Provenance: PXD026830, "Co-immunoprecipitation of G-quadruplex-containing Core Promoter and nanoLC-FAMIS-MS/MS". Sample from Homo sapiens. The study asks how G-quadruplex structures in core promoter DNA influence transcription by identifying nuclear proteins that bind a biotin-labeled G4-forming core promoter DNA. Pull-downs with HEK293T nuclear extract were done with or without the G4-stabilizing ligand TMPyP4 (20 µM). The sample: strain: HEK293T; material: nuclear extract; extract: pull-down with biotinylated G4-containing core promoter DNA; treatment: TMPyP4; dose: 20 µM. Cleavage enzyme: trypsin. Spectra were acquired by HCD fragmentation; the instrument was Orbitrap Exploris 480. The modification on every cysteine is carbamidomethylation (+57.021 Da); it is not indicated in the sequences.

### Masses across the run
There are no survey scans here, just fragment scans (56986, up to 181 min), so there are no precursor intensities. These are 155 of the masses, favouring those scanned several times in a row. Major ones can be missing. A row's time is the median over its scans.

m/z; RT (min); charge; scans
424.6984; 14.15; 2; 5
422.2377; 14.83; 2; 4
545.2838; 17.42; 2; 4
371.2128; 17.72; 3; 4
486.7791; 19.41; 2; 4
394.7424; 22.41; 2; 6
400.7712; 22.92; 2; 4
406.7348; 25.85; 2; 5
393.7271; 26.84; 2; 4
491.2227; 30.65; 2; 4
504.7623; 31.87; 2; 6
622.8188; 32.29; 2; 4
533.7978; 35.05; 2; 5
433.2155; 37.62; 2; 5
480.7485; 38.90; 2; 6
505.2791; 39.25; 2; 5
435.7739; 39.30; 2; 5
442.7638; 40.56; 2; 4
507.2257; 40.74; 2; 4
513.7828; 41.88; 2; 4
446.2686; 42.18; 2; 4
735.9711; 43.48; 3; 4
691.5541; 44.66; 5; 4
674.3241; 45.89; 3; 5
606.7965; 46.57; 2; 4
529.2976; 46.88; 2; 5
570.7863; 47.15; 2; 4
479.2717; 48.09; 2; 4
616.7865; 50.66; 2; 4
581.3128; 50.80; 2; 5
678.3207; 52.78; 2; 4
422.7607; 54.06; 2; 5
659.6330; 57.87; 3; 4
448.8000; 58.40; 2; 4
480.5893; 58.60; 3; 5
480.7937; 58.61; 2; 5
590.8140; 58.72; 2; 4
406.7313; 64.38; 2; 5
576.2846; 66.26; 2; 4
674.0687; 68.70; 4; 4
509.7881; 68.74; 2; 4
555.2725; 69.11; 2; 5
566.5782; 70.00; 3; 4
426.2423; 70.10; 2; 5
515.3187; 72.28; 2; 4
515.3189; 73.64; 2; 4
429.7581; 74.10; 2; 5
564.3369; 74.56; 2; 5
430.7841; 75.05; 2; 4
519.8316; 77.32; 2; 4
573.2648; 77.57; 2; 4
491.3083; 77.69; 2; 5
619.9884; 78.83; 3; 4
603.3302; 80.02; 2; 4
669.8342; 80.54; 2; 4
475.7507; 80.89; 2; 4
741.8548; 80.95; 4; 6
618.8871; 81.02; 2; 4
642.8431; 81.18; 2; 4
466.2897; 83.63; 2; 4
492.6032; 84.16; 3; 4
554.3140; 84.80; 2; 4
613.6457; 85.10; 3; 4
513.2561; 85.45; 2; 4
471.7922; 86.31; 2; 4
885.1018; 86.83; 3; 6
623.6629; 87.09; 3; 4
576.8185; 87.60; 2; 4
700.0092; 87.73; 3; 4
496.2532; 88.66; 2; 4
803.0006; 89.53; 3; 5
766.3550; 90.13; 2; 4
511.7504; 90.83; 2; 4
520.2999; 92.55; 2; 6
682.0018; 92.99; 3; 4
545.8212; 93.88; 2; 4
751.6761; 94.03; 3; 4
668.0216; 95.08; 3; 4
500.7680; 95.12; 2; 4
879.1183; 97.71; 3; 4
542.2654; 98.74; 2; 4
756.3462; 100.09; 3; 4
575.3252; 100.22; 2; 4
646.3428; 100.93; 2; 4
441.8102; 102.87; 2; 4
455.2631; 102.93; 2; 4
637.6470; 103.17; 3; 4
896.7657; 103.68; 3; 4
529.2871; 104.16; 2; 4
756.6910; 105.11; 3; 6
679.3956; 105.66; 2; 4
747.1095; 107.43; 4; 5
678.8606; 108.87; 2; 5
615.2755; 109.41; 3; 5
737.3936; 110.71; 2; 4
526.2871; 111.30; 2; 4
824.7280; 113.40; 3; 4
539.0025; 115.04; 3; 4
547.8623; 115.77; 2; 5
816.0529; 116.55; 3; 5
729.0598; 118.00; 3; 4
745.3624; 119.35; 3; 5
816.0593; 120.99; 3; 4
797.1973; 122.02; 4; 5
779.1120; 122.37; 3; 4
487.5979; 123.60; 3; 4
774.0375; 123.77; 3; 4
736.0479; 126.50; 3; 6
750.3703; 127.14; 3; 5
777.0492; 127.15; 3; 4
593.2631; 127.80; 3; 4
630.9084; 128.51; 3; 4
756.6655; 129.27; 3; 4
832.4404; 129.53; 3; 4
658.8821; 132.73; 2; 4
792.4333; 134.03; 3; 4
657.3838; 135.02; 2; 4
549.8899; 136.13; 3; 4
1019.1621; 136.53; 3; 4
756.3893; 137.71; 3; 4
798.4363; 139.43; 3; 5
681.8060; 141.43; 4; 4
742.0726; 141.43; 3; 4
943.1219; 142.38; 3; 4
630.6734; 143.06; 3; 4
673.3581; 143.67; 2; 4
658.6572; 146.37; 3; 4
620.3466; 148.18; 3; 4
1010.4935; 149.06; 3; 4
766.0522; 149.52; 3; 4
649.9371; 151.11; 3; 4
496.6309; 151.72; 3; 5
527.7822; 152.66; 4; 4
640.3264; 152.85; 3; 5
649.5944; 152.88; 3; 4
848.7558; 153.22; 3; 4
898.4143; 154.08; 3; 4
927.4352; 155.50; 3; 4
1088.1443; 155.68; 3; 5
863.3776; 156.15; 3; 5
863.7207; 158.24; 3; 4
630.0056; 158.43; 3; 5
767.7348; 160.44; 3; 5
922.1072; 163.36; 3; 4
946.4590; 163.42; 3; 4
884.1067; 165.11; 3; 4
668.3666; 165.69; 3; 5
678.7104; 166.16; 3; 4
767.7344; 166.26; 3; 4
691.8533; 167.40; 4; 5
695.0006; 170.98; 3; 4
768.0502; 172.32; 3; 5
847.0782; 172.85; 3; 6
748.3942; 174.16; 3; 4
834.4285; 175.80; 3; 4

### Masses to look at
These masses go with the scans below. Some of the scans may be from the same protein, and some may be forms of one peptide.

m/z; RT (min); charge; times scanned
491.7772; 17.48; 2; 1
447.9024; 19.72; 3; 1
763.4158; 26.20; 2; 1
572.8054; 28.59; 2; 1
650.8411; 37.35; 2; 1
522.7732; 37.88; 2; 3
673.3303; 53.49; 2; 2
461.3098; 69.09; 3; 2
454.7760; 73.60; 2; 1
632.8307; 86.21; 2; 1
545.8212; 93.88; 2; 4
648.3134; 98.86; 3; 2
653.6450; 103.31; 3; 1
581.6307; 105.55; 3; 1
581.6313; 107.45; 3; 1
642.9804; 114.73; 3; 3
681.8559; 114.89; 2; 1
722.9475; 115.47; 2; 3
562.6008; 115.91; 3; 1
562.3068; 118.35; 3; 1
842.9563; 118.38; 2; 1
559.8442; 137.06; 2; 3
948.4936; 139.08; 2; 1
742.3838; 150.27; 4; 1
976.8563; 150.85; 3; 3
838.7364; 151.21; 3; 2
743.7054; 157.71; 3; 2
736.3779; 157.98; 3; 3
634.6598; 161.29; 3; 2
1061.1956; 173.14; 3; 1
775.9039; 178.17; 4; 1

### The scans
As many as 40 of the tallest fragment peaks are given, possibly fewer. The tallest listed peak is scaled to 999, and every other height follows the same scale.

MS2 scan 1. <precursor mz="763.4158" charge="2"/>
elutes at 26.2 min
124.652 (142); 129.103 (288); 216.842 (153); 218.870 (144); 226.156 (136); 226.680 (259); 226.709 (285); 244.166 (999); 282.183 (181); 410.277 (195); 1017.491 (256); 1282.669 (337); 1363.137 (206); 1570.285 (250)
Call: KPALVSTVEGGQDPK (0.90)
Fragment ions:
| m/z | ion |
|---|---|
| 244.17 | y2 |
| 1017.49 | y10 |
| 226.16 | b2 |
| 410.28 | b4 |
| 1282.67 | b13 |
| 129.10 | y1-H2O |
| 282.18 | internal PAL |

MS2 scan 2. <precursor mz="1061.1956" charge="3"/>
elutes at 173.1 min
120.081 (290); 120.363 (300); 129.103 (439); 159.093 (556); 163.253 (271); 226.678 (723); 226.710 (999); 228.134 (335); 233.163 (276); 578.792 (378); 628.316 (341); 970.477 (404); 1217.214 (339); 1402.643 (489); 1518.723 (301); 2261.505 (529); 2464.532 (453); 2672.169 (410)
Call: EEQEKLNVWVALLNLENM[+15.9949]YGSQESLTK (0.60)
Fragment ions:
| m/z | ion |
|---|---|
| 1402.64 | y12 |
| 970.48 | b8 |
| 578.79 | b9^2 |
| 628.32 | b10^2 |
| 129.10 | y1-H2O |
| 159.09 | imm W |

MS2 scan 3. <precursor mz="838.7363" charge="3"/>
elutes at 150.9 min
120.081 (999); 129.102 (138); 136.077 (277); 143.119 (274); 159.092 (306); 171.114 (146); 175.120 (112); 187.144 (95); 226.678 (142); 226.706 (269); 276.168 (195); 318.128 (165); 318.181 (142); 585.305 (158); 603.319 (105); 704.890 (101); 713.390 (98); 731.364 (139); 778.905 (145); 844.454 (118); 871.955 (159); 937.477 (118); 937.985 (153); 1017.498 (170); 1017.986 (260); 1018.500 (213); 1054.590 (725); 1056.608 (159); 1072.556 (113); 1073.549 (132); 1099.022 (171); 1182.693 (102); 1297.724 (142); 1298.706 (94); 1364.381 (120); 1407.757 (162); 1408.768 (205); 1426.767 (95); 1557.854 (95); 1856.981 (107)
Call: GLFYCMWMQDKPLLQEELGR (0.99)
Fragment ions:
| m/z | ion |
|---|---|
| 175.12 | y1 |
| 603.32 | y5 |
| 731.36 | y6 |
| 844.45 | y7 |
| 1054.59 | y9 |
| 1182.69 | y10 |
| 1297.72 | y11 |
| 713.39 | y12^2 |
| 778.91 | y13^2 |
| 871.96 | y14^2 |
| 937.48 | y15^2 |
| 1017.50 | y16^2 |
| 1099.02 | y17^2 |
| 171.11 | b2 |
| 318.18 | b3 |
| 585.31 | y5-H2O |
| 1407.76 | y12-H2O |
| 1408.77 | y12-NH3 |
| 704.89 | y12-NH3^2 |
| 143.12 | a2 |
| 318.13 | internal MW |
| 120.08 | imm F |
| 136.08 | imm Y |
| 159.09 | imm W |
| 937.99 | y15^2 13C |

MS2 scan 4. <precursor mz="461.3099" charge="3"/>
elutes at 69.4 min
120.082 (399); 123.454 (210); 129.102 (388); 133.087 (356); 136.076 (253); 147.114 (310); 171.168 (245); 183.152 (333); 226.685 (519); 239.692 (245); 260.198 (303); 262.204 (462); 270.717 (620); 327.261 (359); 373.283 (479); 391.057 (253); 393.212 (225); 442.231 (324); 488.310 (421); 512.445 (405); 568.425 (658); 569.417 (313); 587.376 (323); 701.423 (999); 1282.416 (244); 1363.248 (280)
Call: KKVVILNVDLLK (0.99)
Fragment ions:
| m/z | ion |
|---|---|
| 147.11 | y1 |
| 260.20 | y2 |
| 373.28 | y3 |
| 488.31 | y4 |
| 587.38 | y5 |
| 701.42 | y6 |
| 129.10 | b2^2 |
| 568.43 | b5 |
| 442.23 | internal LNVD |

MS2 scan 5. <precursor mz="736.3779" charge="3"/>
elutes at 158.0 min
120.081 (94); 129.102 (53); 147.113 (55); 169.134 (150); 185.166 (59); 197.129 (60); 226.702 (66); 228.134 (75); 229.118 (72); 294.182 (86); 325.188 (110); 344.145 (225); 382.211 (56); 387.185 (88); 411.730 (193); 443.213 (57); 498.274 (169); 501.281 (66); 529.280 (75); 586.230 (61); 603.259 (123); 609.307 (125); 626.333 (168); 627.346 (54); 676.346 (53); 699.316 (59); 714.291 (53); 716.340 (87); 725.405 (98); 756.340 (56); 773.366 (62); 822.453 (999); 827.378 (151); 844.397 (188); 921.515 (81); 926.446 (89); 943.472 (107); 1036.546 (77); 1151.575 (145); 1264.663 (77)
Call: LSCQNLGAVLDDVPVQGFFK (0.99)
Fragment ions:
| m/z | ion |
|---|---|
| 147.11 | y1 |
| 294.18 | y2 |
| 498.27 | y4 |
| 626.33 | y5 |
| 725.41 | y6 |
| 822.45 | y7 |
| 411.73 | y7^2 |
| 921.52 | y8 |
| 1036.55 | y9 |
| 1151.58 | y10 |
| 1264.66 | y11 |
| 603.26 | b5 |
| 716.34 | b6 |
| 773.37 | b7 |
| 844.40 | b8 |
| 943.47 | b9 |
| 129.10 | y1-H2O |
| 609.31 | y5-NH3 |
| 586.23 | b5-NH3 |
| 699.32 | b6-NH3 |
| 756.34 | b7-NH3 |
| 827.38 | b8-NH3 |
| 926.45 | b9-NH3 |
| 169.13 | internal VP-CO |
| 197.13 | internal VP |
| 228.13 | internal NL |
| 229.12 | internal LD |
| 325.19 | internal PVQ |
| 344.15 | internal LDD |
| 382.21 | internal PVQG |
| 443.21 | internal VLDD |
| 529.28 | internal PVQGF |
| 676.35 | internal PVQGFF |
| 120.08 | imm F |

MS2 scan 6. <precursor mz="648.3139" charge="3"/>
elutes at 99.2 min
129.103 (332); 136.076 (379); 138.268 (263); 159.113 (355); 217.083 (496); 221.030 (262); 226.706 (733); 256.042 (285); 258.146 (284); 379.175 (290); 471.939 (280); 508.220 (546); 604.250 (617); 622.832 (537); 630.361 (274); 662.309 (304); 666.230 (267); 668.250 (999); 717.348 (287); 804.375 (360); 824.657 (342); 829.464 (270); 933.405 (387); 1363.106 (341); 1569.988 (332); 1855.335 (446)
Call: EKFEILSVESLCEGM[+15.9949]R (0.90)
Fragment ions:
| m/z | ion |
|---|---|
| 379.18 | y3 |
| 508.22 | y4 |
| 668.25 | y5 |
| 258.15 | b2 |
| 604.25 | y5-CH4SO |
| 933.41 | y8-CH4SO |

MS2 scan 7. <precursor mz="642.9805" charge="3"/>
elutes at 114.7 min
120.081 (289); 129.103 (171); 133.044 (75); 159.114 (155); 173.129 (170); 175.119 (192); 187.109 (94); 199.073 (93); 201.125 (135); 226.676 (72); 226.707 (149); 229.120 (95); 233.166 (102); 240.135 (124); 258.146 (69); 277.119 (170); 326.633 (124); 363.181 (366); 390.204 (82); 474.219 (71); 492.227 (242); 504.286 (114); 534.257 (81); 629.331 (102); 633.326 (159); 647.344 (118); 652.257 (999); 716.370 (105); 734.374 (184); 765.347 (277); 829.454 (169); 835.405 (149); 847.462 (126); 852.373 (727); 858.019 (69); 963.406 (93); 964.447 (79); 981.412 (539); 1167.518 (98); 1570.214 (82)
Against scan 6, the neutral mass is about 16.00 Da lighter. Recurring here: scan 6's b2. Shifted by that mass: that scan's y3 to 363.18, y4 to 492.23, y5 to 652.26.
Call: EKFEILSVESLCEGMR (0.99)
Fragment ions:
| m/z | ion |
|---|---|
| 175.12 | y1 |
| 363.18 | y3 |
| 492.23 | y4 |
| 652.26 | y5 |
| 326.63 | y5^2 |
| 765.35 | y6 |
| 852.37 | y7 |
| 981.41 | y8 |
| 1167.52 | y10 |
| 835.41 | y14^2 |
| 258.15 | b2 |
| 534.26 | b4 |
| 647.34 | b5 |
| 847.46 | b7 |
| 474.22 | y4-H2O |
| 963.41 | y8-H2O |
| 240.14 | b2-H2O |
| 629.33 | b5-H2O |
| 829.45 | b7-H2O |
| 159.11 | internal SV-CO |
| 173.13 | internal LS-CO |
| 187.11 | internal SV |
| 201.13 | internal LS |
| 229.12 | internal VE |
| 277.12 | internal FE |
| 390.20 | internal FEI |
| 120.08 | imm F |
| 133.04 | imm C(cam) |

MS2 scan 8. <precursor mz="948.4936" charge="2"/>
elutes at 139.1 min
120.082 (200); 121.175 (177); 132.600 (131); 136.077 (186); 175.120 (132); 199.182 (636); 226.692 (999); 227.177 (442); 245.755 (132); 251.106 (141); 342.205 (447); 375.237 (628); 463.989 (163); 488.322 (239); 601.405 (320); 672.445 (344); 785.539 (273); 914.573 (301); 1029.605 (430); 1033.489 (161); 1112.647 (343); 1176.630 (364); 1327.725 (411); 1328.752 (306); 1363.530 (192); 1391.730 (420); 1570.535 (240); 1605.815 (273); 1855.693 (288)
Call: IIDYSQM[+15.9949]DELALLSLR (0.99)
Fragment ions:
| m/z | ion |
|---|---|
| 175.12 | y1 |
| 375.24 | y3 |
| 488.32 | y4 |
| 601.41 | y5 |
| 672.45 | y6 |
| 914.57 | y8 |
| 1029.61 | y9 |
| 1176.63 | y10 |
| 1391.73 | y12 |
| 227.18 | b2 |
| 342.21 | b3 |
| 1327.73 | y12-CH4SO |
| 1605.82 | y14-CH4SO |
| 199.18 | a2 |
| 251.11 | internal YS |
| 136.08 | imm Y |

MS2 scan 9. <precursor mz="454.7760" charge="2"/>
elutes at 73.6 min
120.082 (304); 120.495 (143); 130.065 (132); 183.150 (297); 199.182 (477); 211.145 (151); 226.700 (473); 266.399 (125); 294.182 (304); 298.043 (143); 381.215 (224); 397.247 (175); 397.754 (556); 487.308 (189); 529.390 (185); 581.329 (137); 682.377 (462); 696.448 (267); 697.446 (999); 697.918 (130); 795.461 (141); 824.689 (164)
Call: LLTSLSFK (0.99)
Fragment ions:
| m/z | ion |
|---|---|
| 294.18 | y2 |
| 381.22 | y3 |
| 581.33 | y5 |
| 682.38 | y6 |
| 795.46 | y7 |
| 397.25 | b4-H2O |
| 199.18 | a2 |
| 120.08 | imm F |

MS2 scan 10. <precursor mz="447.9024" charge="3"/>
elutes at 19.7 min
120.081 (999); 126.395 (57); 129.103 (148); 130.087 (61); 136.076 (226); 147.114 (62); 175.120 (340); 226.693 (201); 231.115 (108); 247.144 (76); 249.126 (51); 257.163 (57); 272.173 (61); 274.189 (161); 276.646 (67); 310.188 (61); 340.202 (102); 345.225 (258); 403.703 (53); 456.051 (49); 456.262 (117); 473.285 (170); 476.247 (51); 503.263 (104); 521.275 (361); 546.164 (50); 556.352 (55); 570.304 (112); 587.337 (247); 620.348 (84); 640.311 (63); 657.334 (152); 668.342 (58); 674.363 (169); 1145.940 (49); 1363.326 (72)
Call: KAGTYFSNQAVR (0.99)
Fragment ions:
| m/z | ion |
|---|---|
| 175.12 | y1 |
| 274.19 | y2 |
| 345.23 | y3 |
| 473.29 | y4 |
| 674.36 | y6 |
| 257.16 | b3 |
| 521.28 | b5 |
| 668.34 | b6 |
| 456.26 | y4-NH3 |
| 570.30 | y5-NH3 |
| 657.33 | y6-NH3 |
| 120.08 | b3-H2O^2 |
| 340.20 | b4-H2O |
| 503.26 | b5-H2O |
| 136.08 | imm Y |

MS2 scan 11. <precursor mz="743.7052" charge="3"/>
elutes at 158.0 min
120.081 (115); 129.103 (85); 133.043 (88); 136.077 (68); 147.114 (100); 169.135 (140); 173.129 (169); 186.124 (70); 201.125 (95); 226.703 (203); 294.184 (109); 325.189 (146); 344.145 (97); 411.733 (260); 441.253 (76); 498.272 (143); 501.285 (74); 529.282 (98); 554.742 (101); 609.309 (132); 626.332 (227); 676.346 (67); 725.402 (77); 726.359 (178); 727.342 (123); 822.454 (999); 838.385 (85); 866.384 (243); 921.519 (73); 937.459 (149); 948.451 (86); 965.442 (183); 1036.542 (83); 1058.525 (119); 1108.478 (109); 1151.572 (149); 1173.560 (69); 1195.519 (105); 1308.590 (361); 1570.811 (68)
Call: unknown

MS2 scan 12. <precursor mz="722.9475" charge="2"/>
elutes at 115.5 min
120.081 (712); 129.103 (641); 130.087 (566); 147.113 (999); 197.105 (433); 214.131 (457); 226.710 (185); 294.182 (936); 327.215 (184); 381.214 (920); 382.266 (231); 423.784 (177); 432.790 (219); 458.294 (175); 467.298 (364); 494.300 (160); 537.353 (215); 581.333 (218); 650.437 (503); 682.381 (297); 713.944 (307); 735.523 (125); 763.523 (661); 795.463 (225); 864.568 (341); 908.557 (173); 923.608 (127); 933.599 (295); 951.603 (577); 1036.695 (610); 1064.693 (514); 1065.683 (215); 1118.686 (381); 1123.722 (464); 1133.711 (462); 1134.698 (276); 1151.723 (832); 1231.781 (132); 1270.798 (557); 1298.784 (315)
Relative to scan 9, the neutral mass is about 536.34 Da heavier. Shared peaks include scan 9's y2, y3, y5, y6 and y7.
Call: GRIPLLLTSLSFK (0.99)
Fragment ions:
| m/z | ion |
|---|---|
| 147.11 | y1 |
| 294.18 | y2 |
| 381.21 | y3 |
| 494.30 | y4 |
| 581.33 | y5 |
| 682.38 | y6 |
| 795.46 | y7 |
| 908.56 | y8 |
| 1118.69 | y10 |
| 1231.78 | y11 |
| 214.13 | b2 |
| 327.22 | b3 |
| 537.35 | b5 |
| 650.44 | b6 |
| 763.52 | b7 |
| 382.27 | b7^2 |
| 864.57 | b8 |
| 432.79 | b8^2 |
| 951.60 | b9 |
| 1064.69 | b10 |
| 1151.72 | b11 |
| 1298.78 | b12 |
| 129.10 | y1-H2O |
| 130.09 | y1-NH3 |
| 197.11 | b2-NH3 |
| 423.78 | b8-H2O^2 |
| 933.60 | b9-H2O |
| 467.30 | b9-H2O^2 |
| 1133.71 | b11-H2O |
| 1134.70 | b11-NH3 |
| 735.52 | a7 |
| 923.61 | a9 |
| 1036.70 | a10 |
| 1123.72 | a11 |
| 1270.80 | a12 |
| 713.94 | parent-H2O^2 |
| 120.08 | imm F |

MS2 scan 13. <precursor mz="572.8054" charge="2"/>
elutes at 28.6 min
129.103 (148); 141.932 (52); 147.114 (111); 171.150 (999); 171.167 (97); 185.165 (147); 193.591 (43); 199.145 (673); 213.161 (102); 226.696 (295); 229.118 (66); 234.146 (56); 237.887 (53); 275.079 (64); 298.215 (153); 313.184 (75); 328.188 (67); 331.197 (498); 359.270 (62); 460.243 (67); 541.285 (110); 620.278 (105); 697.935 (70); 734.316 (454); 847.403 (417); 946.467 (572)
Call: VVVLNCEPSK (0.99)
Fragment ions:
| m/z | ion |
|---|---|
| 147.11 | y1 |
| 234.15 | y2 |
| 331.20 | y3 |
| 460.24 | y4 |
| 620.28 | y5 |
| 734.32 | y6 |
| 847.40 | y7 |
| 946.47 | y8 |
| 199.15 | b2 |
| 298.22 | b3 |
| 129.10 | y1-H2O |
| 313.18 | y3-H2O |
| 171.15 | a2 |
| 185.17 | internal VL-CO |
| 213.16 | internal VL |

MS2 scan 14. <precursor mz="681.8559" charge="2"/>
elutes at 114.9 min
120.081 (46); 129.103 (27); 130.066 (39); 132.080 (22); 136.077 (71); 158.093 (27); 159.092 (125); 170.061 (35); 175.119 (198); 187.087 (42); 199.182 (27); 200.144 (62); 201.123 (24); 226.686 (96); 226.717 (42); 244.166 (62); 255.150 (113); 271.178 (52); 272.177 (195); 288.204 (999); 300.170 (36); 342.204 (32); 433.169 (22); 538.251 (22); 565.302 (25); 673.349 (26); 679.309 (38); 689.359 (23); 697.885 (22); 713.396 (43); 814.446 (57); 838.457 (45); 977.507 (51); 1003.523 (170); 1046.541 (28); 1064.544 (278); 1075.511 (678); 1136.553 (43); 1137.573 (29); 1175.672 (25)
Call: no peptide assigned

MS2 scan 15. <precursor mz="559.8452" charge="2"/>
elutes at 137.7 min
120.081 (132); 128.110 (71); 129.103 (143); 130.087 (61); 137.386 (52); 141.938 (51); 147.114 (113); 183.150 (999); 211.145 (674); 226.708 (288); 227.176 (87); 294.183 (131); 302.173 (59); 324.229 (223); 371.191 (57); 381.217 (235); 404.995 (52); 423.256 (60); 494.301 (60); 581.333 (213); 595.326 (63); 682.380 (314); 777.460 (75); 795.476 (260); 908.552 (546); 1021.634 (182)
Compared with scan 9, this peptide measures about 210.14 Da heavier. Recurring here: scan 9's y2, y3, y5, y6 and y7.
Call: PLLLTSLSFK (0.99)
Fragment ions:
| m/z | ion |
|---|---|
| 147.11 | y1 |
| 294.18 | y2 |
| 381.22 | y3 |
| 494.30 | y4 |
| 581.33 | y5 |
| 682.38 | y6 |
| 795.48 | y7 |
| 908.55 | y8 |
| 1021.63 | y9 |
| 211.15 | b2 |
| 324.23 | b3 |
| 129.10 | y1-H2O |
| 130.09 | y1-NH3 |
| 777.46 | y7-H2O |
| 183.15 | a2 |
| 227.18 | internal LL |
| 302.17 | internal LTS |
| 120.08 | imm F |

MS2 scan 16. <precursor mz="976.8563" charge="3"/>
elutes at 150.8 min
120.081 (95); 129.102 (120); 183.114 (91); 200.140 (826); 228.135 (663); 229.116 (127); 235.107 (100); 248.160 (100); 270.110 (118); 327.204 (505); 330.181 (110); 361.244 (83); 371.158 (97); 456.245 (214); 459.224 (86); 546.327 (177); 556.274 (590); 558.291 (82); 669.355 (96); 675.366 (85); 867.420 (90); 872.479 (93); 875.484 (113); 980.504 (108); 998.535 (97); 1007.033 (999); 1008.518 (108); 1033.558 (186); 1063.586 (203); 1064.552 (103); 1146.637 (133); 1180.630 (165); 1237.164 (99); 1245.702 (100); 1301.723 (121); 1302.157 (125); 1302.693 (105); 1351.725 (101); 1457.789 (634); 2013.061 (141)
Call: NLVELSFLPGDTGKPDVLSASLEGQLTK (0.99)
Fragment ions:
| m/z | ion |
|---|---|
| 248.16 | y2 |
| 361.24 | y3 |
| 546.33 | y5 |
| 675.37 | y6 |
| 875.48 | y8 |
| 1033.56 | y10 |
| 1146.64 | y11 |
| 1245.70 | y12 |
| 1457.79 | y14 |
| 872.48 | y17^2 |
| 2013.06 | y20 |
| 1007.03 | y20^2 |
| 1063.59 | y21^2 |
| 1180.63 | y23^2 |
| 1237.16 | y24^2 |
| 228.14 | b2 |
| 327.20 | b3 |
| 456.25 | b4 |
| 129.10 | y1-H2O |
| 200.14 | a2 |
| 235.11 | internal SF |
| 270.11 | internal PGD |
| 371.16 | internal PGDT |
| 556.27 | internal PGDTGK |
| 120.08 | imm F |

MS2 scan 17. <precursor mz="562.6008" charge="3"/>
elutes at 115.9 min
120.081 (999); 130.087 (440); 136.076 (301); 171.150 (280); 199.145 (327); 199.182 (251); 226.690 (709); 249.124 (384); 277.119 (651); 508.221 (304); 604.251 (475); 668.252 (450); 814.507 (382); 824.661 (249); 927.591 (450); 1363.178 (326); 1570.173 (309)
Call: FEILSVESLCEGM[+15.9949]R (0.60)
Fragment ions:
| m/z | ion |
|---|---|
| 508.22 | y4 |
| 668.25 | y5 |
| 277.12 | b2 |
| 604.25 | y5-CH4SO |
| 249.12 | a2 |
| 120.08 | imm F |

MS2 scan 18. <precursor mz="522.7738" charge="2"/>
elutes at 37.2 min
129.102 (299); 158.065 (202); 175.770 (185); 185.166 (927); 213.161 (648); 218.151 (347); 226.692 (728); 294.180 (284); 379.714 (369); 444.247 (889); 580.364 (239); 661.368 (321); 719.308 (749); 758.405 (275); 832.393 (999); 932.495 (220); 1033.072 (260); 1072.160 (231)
Call: VLLCDPEAK (0.99)
Fragment ions:
| m/z | ion |
|---|---|
| 218.15 | y2 |
| 444.25 | y4 |
| 719.31 | y6 |
| 832.39 | y7 |
| 213.16 | b2 |
| 129.10 | y1-H2O |
| 185.17 | a2 |

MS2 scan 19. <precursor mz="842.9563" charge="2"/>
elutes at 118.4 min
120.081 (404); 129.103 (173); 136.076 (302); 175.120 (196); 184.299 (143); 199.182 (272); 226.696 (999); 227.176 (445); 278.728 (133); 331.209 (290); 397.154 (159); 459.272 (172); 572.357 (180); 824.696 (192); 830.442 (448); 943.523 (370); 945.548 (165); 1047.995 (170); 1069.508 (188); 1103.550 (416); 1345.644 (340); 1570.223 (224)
Call: LLLNQCLEELQGVR (0.99)
Fragment ions:
| m/z | ion |
|---|---|
| 175.12 | y1 |
| 331.21 | y3 |
| 459.27 | y4 |
| 572.36 | y5 |
| 830.44 | y7 |
| 943.52 | y8 |
| 1103.55 | y9 |
| 1345.64 | y11 |
| 227.18 | b2 |
| 199.18 | a2 |

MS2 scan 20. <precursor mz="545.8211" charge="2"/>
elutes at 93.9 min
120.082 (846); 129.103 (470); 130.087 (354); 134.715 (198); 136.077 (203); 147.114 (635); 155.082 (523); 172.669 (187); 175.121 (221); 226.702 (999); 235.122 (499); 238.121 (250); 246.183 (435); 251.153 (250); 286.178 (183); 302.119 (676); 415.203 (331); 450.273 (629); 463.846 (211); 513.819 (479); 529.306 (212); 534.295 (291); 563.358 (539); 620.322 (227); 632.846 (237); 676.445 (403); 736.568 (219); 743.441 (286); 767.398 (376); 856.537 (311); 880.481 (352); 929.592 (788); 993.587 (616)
Call: PGM[+15.9949]LLIGFVK (0.99)
Fragment ions:
| m/z | ion |
|---|---|
| 147.11 | y1 |
| 246.18 | y2 |
| 450.27 | y4 |
| 563.36 | y5 |
| 676.45 | y6 |
| 993.59 | y9 |
| 155.08 | b2 |
| 302.12 | b3 |
| 415.20 | b4 |
| 129.10 | y1-H2O |
| 130.09 | y1-NH3 |
| 929.59 | y9-CH4SO |
| 238.12 | b3-CH4SO |
| 120.08 | imm F |

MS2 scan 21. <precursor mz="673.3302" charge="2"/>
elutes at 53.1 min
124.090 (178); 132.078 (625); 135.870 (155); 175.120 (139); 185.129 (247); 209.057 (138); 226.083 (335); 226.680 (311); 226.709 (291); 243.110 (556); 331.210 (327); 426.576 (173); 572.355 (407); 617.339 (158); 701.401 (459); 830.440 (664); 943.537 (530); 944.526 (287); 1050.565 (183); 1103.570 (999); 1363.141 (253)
Relative to scan 19, the neutral mass is about 339.25 Da lighter. Shared peaks include scan 19's y1, y3, y5, y7, y8 and y9.
Call: NQCLEELQGVR (0.99)
Fragment ions:
| m/z | ion |
|---|---|
| 175.12 | y1 |
| 331.21 | y3 |
| 572.36 | y5 |
| 701.40 | y6 |
| 830.44 | y7 |
| 943.54 | y8 |
| 1103.57 | y9 |
| 243.11 | b2 |
| 226.08 | b2-NH3 |

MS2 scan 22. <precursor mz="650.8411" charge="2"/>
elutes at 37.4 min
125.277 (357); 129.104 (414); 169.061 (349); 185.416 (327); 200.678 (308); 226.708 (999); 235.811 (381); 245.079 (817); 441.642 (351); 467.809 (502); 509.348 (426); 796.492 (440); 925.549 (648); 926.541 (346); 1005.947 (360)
Call: KPALVSTVEGGQD (0.90)
Fragment ions:
| m/z | ion |
|---|---|
| 509.35 | b5 |
| 796.49 | b8 |
| 925.55 | b9 |
| 245.08 | y2-NH3 |

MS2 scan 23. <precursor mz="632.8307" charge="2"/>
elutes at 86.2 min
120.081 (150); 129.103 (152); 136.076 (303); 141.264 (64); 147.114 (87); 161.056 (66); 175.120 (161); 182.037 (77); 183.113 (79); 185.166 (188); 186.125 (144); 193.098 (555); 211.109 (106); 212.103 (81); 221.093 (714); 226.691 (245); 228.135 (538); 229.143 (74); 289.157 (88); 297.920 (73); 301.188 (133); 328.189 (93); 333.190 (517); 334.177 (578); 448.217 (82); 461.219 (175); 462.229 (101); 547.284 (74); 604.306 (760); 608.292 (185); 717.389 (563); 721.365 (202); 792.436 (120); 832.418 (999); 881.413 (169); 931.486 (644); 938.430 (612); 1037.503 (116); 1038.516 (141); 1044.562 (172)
Call: GYLVDIGVDGTR (0.99)
Fragment ions:
| m/z | ion |
|---|---|
| 175.12 | y1 |
| 333.19 | y3 |
| 448.22 | y4 |
| 547.28 | y5 |
| 604.31 | y6 |
| 717.39 | y7 |
| 832.42 | y8 |
| 931.49 | y9 |
| 1044.56 | y10 |
| 221.09 | b2 |
| 334.18 | b3 |
| 193.10 | a2 |
| 328.19 | internal LVD |
| 136.08 | imm Y |

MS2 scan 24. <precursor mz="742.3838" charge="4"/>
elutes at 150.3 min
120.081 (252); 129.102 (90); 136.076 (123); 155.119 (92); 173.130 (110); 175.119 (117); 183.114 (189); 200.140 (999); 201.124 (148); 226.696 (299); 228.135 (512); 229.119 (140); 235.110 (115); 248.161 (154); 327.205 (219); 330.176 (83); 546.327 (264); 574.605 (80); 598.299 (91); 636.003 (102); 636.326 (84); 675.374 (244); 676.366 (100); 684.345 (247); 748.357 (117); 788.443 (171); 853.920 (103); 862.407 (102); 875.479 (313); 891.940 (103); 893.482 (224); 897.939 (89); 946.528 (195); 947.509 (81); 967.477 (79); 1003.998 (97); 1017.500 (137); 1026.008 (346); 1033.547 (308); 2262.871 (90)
Call: NLVELSFLPGDTGKPDVLSASLEGQLTK plus a potassium ion in place of a proton (+37.956 Da), site not determined (0.40)
Fragment ions:
| m/z | ion |
|---|---|
| 248.16 | y2 |
| 546.33 | y5 |
| 675.37 | y6 |
| 788.44 | y7 |
| 875.48 | y8 |
| 946.53 | y9 |
| 1033.55 | y10 |
| 1026.01 | y20^2 |
| 684.35 | y20^3 |
| 228.14 | b2 |
| 327.21 | b3 |
| 967.48 | b18^2 |
| 129.10 | y1-H2O |
| 1017.50 | y20-NH3^2 |
| 200.14 | a2 |
| 173.13 | internal LS-CO |
| 183.11 | internal LS-H2O |
| 201.12 | internal LS |
| 229.12 | internal VE |
| 235.11 | internal SF |
| 120.08 | imm F |

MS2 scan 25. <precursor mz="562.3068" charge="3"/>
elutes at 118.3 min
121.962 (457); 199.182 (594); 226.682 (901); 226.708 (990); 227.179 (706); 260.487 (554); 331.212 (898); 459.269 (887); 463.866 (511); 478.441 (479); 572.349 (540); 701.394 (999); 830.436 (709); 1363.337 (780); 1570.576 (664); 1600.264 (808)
The same neutral mass as scan 19, at another charge and at about the same time. Recurring here: that scan's b2, y3, y4, y5 and y7.
Call: LLLNQCLEELQGVR (0.90)
Fragment ions:
| m/z | ion |
|---|---|
| 331.21 | y3 |
| 459.27 | y4 |
| 572.35 | y5 |
| 701.39 | y6 |
| 830.44 | y7 |
| 227.18 | b2 |
| 199.18 | a2 |

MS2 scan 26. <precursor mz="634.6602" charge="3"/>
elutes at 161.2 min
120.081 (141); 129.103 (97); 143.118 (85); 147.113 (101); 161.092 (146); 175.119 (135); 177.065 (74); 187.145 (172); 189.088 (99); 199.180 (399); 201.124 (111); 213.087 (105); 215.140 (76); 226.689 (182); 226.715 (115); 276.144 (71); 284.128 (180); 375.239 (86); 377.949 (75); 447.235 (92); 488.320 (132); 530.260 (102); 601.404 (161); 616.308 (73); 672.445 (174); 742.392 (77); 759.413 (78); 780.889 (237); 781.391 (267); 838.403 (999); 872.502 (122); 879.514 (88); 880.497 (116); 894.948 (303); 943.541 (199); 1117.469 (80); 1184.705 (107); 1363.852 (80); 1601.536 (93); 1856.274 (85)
Relative to scan 8, this peptide measures about 5.99 Da heavier. Recurring here: scan 8's y1, y3, y4, y5 and y6.
Call: IIDYSQMDELALLSLR and a sodium ion in place of a proton (+21.982 Da), position not fixed by the fragments (0.90)
Fragment ions:
| m/z | ion |
|---|---|
| 175.12 | y1 |
| 375.24 | y3 |
| 488.32 | y4 |
| 601.40 | y5 |
| 672.45 | y6 |
| 780.89 | y13^2 |
| 838.40 | y14^2 |
| 894.95 | y15^2 |
| 199.18 | a2 |
| 201.12 | internal LS |
| 781.39 | y13^2 13C |

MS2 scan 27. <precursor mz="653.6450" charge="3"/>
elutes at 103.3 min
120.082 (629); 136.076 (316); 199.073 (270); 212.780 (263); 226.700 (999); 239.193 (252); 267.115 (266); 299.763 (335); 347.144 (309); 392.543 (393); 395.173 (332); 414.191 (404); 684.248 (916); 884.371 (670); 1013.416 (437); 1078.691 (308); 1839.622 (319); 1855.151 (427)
Call: EKFEILSVESLCEGM[+31.9898]R (0.40)
Fragment ions:
| m/z | ion |
|---|---|
| 395.17 | y3 |
| 684.25 | y5 |
| 884.37 | y7 |
| 1013.42 | y8 |
| 120.08 | imm F |

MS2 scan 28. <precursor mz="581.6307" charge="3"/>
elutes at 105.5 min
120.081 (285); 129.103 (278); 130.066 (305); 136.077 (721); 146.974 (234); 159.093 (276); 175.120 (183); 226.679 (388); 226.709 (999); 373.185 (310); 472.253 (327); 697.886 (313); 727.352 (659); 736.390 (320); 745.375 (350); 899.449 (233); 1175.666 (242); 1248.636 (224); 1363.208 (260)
Call: RTDVWSVYIDM[+15.9949]TIK (0.90)
Fragment ions:
| m/z | ion |
|---|---|
| 736.39 | y6 |
| 899.45 | y7 |
| 373.19 | b3 |
| 472.25 | b4 |
| 745.38 | b6 |
| 129.10 | y1-H2O |
| 727.35 | b6-H2O |
| 136.08 | imm Y |
| 159.09 | imm W |

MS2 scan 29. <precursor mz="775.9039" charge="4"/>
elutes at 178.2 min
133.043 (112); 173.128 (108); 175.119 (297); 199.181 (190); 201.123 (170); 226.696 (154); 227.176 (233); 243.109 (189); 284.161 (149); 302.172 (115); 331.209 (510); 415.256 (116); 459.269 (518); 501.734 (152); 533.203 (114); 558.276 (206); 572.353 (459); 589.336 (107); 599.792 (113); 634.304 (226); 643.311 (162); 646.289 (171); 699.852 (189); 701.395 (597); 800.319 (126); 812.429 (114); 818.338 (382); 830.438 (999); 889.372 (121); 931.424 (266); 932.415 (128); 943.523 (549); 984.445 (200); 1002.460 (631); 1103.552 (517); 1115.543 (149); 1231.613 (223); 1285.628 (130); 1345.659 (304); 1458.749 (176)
Relative to scan 25, this peptide measures about 1415.69 Da heavier. The peaks in common include that scan's y3, y4, y5, y6 and y7.
Call: LSDCGLGDLAITSLLLLNQCLEELQGVR (0.99)
Fragment ions:
| m/z | ion |
|---|---|
| 175.12 | y1 |
| 331.21 | y3 |
| 459.27 | y4 |
| 572.35 | y5 |
| 701.40 | y6 |
| 830.44 | y7 |
| 943.52 | y8 |
| 1103.55 | y9 |
| 1231.61 | y10 |
| 1345.66 | y11 |
| 1458.75 | y12 |
| 201.12 | b2 |
| 533.20 | b5 |
| 646.29 | b6 |
| 818.34 | b8 |
| 931.42 | b9 |
| 1002.46 | b10 |
| 1115.54 | b11 |
| 812.43 | y7-H2O |
| 800.32 | b8-H2O |
| 984.45 | b10-H2O |
| 173.13 | a2 |
| 199.18 | internal LL-CO |
| 227.18 | internal LL |
| 243.11 | internal NQ |
| 284.16 | internal ITS-H2O |
| 302.17 | internal ITS |
| 415.26 | internal ITSL |
| 133.04 | imm C(cam) |

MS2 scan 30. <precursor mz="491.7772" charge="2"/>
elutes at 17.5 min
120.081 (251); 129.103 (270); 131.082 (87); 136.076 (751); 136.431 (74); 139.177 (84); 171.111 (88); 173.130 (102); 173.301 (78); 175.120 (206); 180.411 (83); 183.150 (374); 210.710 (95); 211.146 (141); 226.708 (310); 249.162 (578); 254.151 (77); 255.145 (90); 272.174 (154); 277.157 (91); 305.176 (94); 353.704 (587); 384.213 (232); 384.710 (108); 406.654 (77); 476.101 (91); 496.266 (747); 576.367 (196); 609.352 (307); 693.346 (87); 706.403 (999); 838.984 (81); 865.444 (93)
Call: YLPISHPR (0.99)
Fragment ions:
| m/z | ion |
|---|---|
| 175.12 | y1 |
| 272.17 | y2 |
| 496.27 | y4 |
| 609.35 | y5 |
| 305.18 | y5^2 |
| 706.40 | y6 |
| 353.70 | y6^2 |
| 277.16 | b2 |
| 255.15 | y2-NH3 |
| 249.16 | a2 |
| 183.15 | internal LP-CO |
| 211.15 | internal LP |
| 136.08 | imm Y |

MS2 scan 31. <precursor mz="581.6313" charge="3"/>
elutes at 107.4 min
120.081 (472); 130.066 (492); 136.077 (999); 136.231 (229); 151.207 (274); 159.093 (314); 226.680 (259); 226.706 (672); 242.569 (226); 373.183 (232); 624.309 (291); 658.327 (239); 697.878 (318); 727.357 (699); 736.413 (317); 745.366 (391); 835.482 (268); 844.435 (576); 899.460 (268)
Same precursor as scan 28, but 2 min later. Shared peaks include scan 28's b3, b6 and y7.
Call: RTDVWSVYIDM[+15.9949]TIK (0.90)
Fragment ions:
| m/z | ion |
|---|---|
| 899.46 | y7 |
| 373.18 | b3 |
| 658.33 | b5 |
| 745.37 | b6 |
| 844.44 | b7 |
| 727.36 | b6-H2O |
| 136.08 | imm Y |
| 159.09 | imm W |

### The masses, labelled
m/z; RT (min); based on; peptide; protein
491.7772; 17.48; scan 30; YLPISHPR; PDCD11
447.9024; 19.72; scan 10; KAGTYFSNQAVR; PDCD11
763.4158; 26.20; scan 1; KPALVSTVEGGQDPK; PDCD11
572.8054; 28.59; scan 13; VVVLNCEPSK; PDCD11
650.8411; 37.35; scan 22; KPALVSTVEGGQD; PDCD11
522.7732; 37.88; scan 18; VLLCDPEAK; PDCD11
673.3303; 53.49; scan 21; NQCLEELQGVR; PDCD11
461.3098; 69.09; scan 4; KKVVILNVDLLK; PDCD11
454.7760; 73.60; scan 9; LLTSLSFK; PDCD11
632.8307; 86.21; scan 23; GYLVDIGVDGTR; PDCD11
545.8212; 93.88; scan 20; PGM[+15.9949]LLIGFVK; PDCD11
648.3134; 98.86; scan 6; EKFEILSVESLCEGM[+15.9949]R; PDCD11
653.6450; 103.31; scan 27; EKFEILSVESLCEGM[+31.9898]R (only a guess); PDCD11, if the peptide is right
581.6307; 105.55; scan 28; RTDVWSVYIDM[+15.9949]TIK; PDCD11
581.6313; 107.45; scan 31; RTDVWSVYIDM[+15.9949]TIK; PDCD11
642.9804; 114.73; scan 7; EKFEILSVESLCEGMR; PDCD11
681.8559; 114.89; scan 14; unassigned; -
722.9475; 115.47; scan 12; GRIPLLLTSLSFK; PDCD11
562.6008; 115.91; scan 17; FEILSVESLCEGM[+15.9949]R (uncertain); PDCD11, if the peptide is right
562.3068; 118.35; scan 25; LLLNQCLEELQGVR; PDCD11
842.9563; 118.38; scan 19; LLLNQCLEELQGVR; PDCD11
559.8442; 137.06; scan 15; PLLLTSLSFK; PDCD11
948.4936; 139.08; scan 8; IIDYSQM[+15.9949]DELALLSLR; PDCD11
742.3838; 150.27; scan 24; NLVELSFLPGDTGKPDVLSASLEGQLTK + a potassium ion in place of a proton (+37.956 Da) (site open) (only a guess); PDCD11, if the peptide is right
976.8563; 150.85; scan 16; NLVELSFLPGDTGKPDVLSASLEGQLTK; PDCD11
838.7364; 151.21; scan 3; GLFYCMWMQDKPLLQEELGR; RRP1
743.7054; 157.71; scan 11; unassigned; -
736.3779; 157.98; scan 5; LSCQNLGAVLDDVPVQGFFK; PDCD11
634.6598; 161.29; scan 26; IIDYSQMDELALLSLR with a sodium ion in place of a proton (+21.982 Da); the site is not settled; PDCD11
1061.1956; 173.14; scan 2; EEQEKLNVWVALLNLENM[+15.9949]YGSQESLTK (uncertain); PDCD11, if the peptide is right
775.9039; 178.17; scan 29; LSDCGLGDLAITSLLLLNQCLEELQGVR; PDCD11

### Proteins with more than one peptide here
- Scans 1, 4, 5, 6, 7, 8, 9, 10, 12, 13, 15, 16, 18, 19, 20, 21, 22, 23, 25, 26, 28, 29, 30 and 31: 20 peptides of Protein RRP5 homolog (PDCD11, Q14690). These scans cover residues 70-85, 201-212, 317-328, 359-378, 421-436, 507-515, 594-603, 707-721, 728-737, 799-826, 892-903, 1103-1110, 1176-1188, 1389-1416 and 1794-1807 of its 1871 residues. Scans 2, 17, 24 and 27 may belong here too.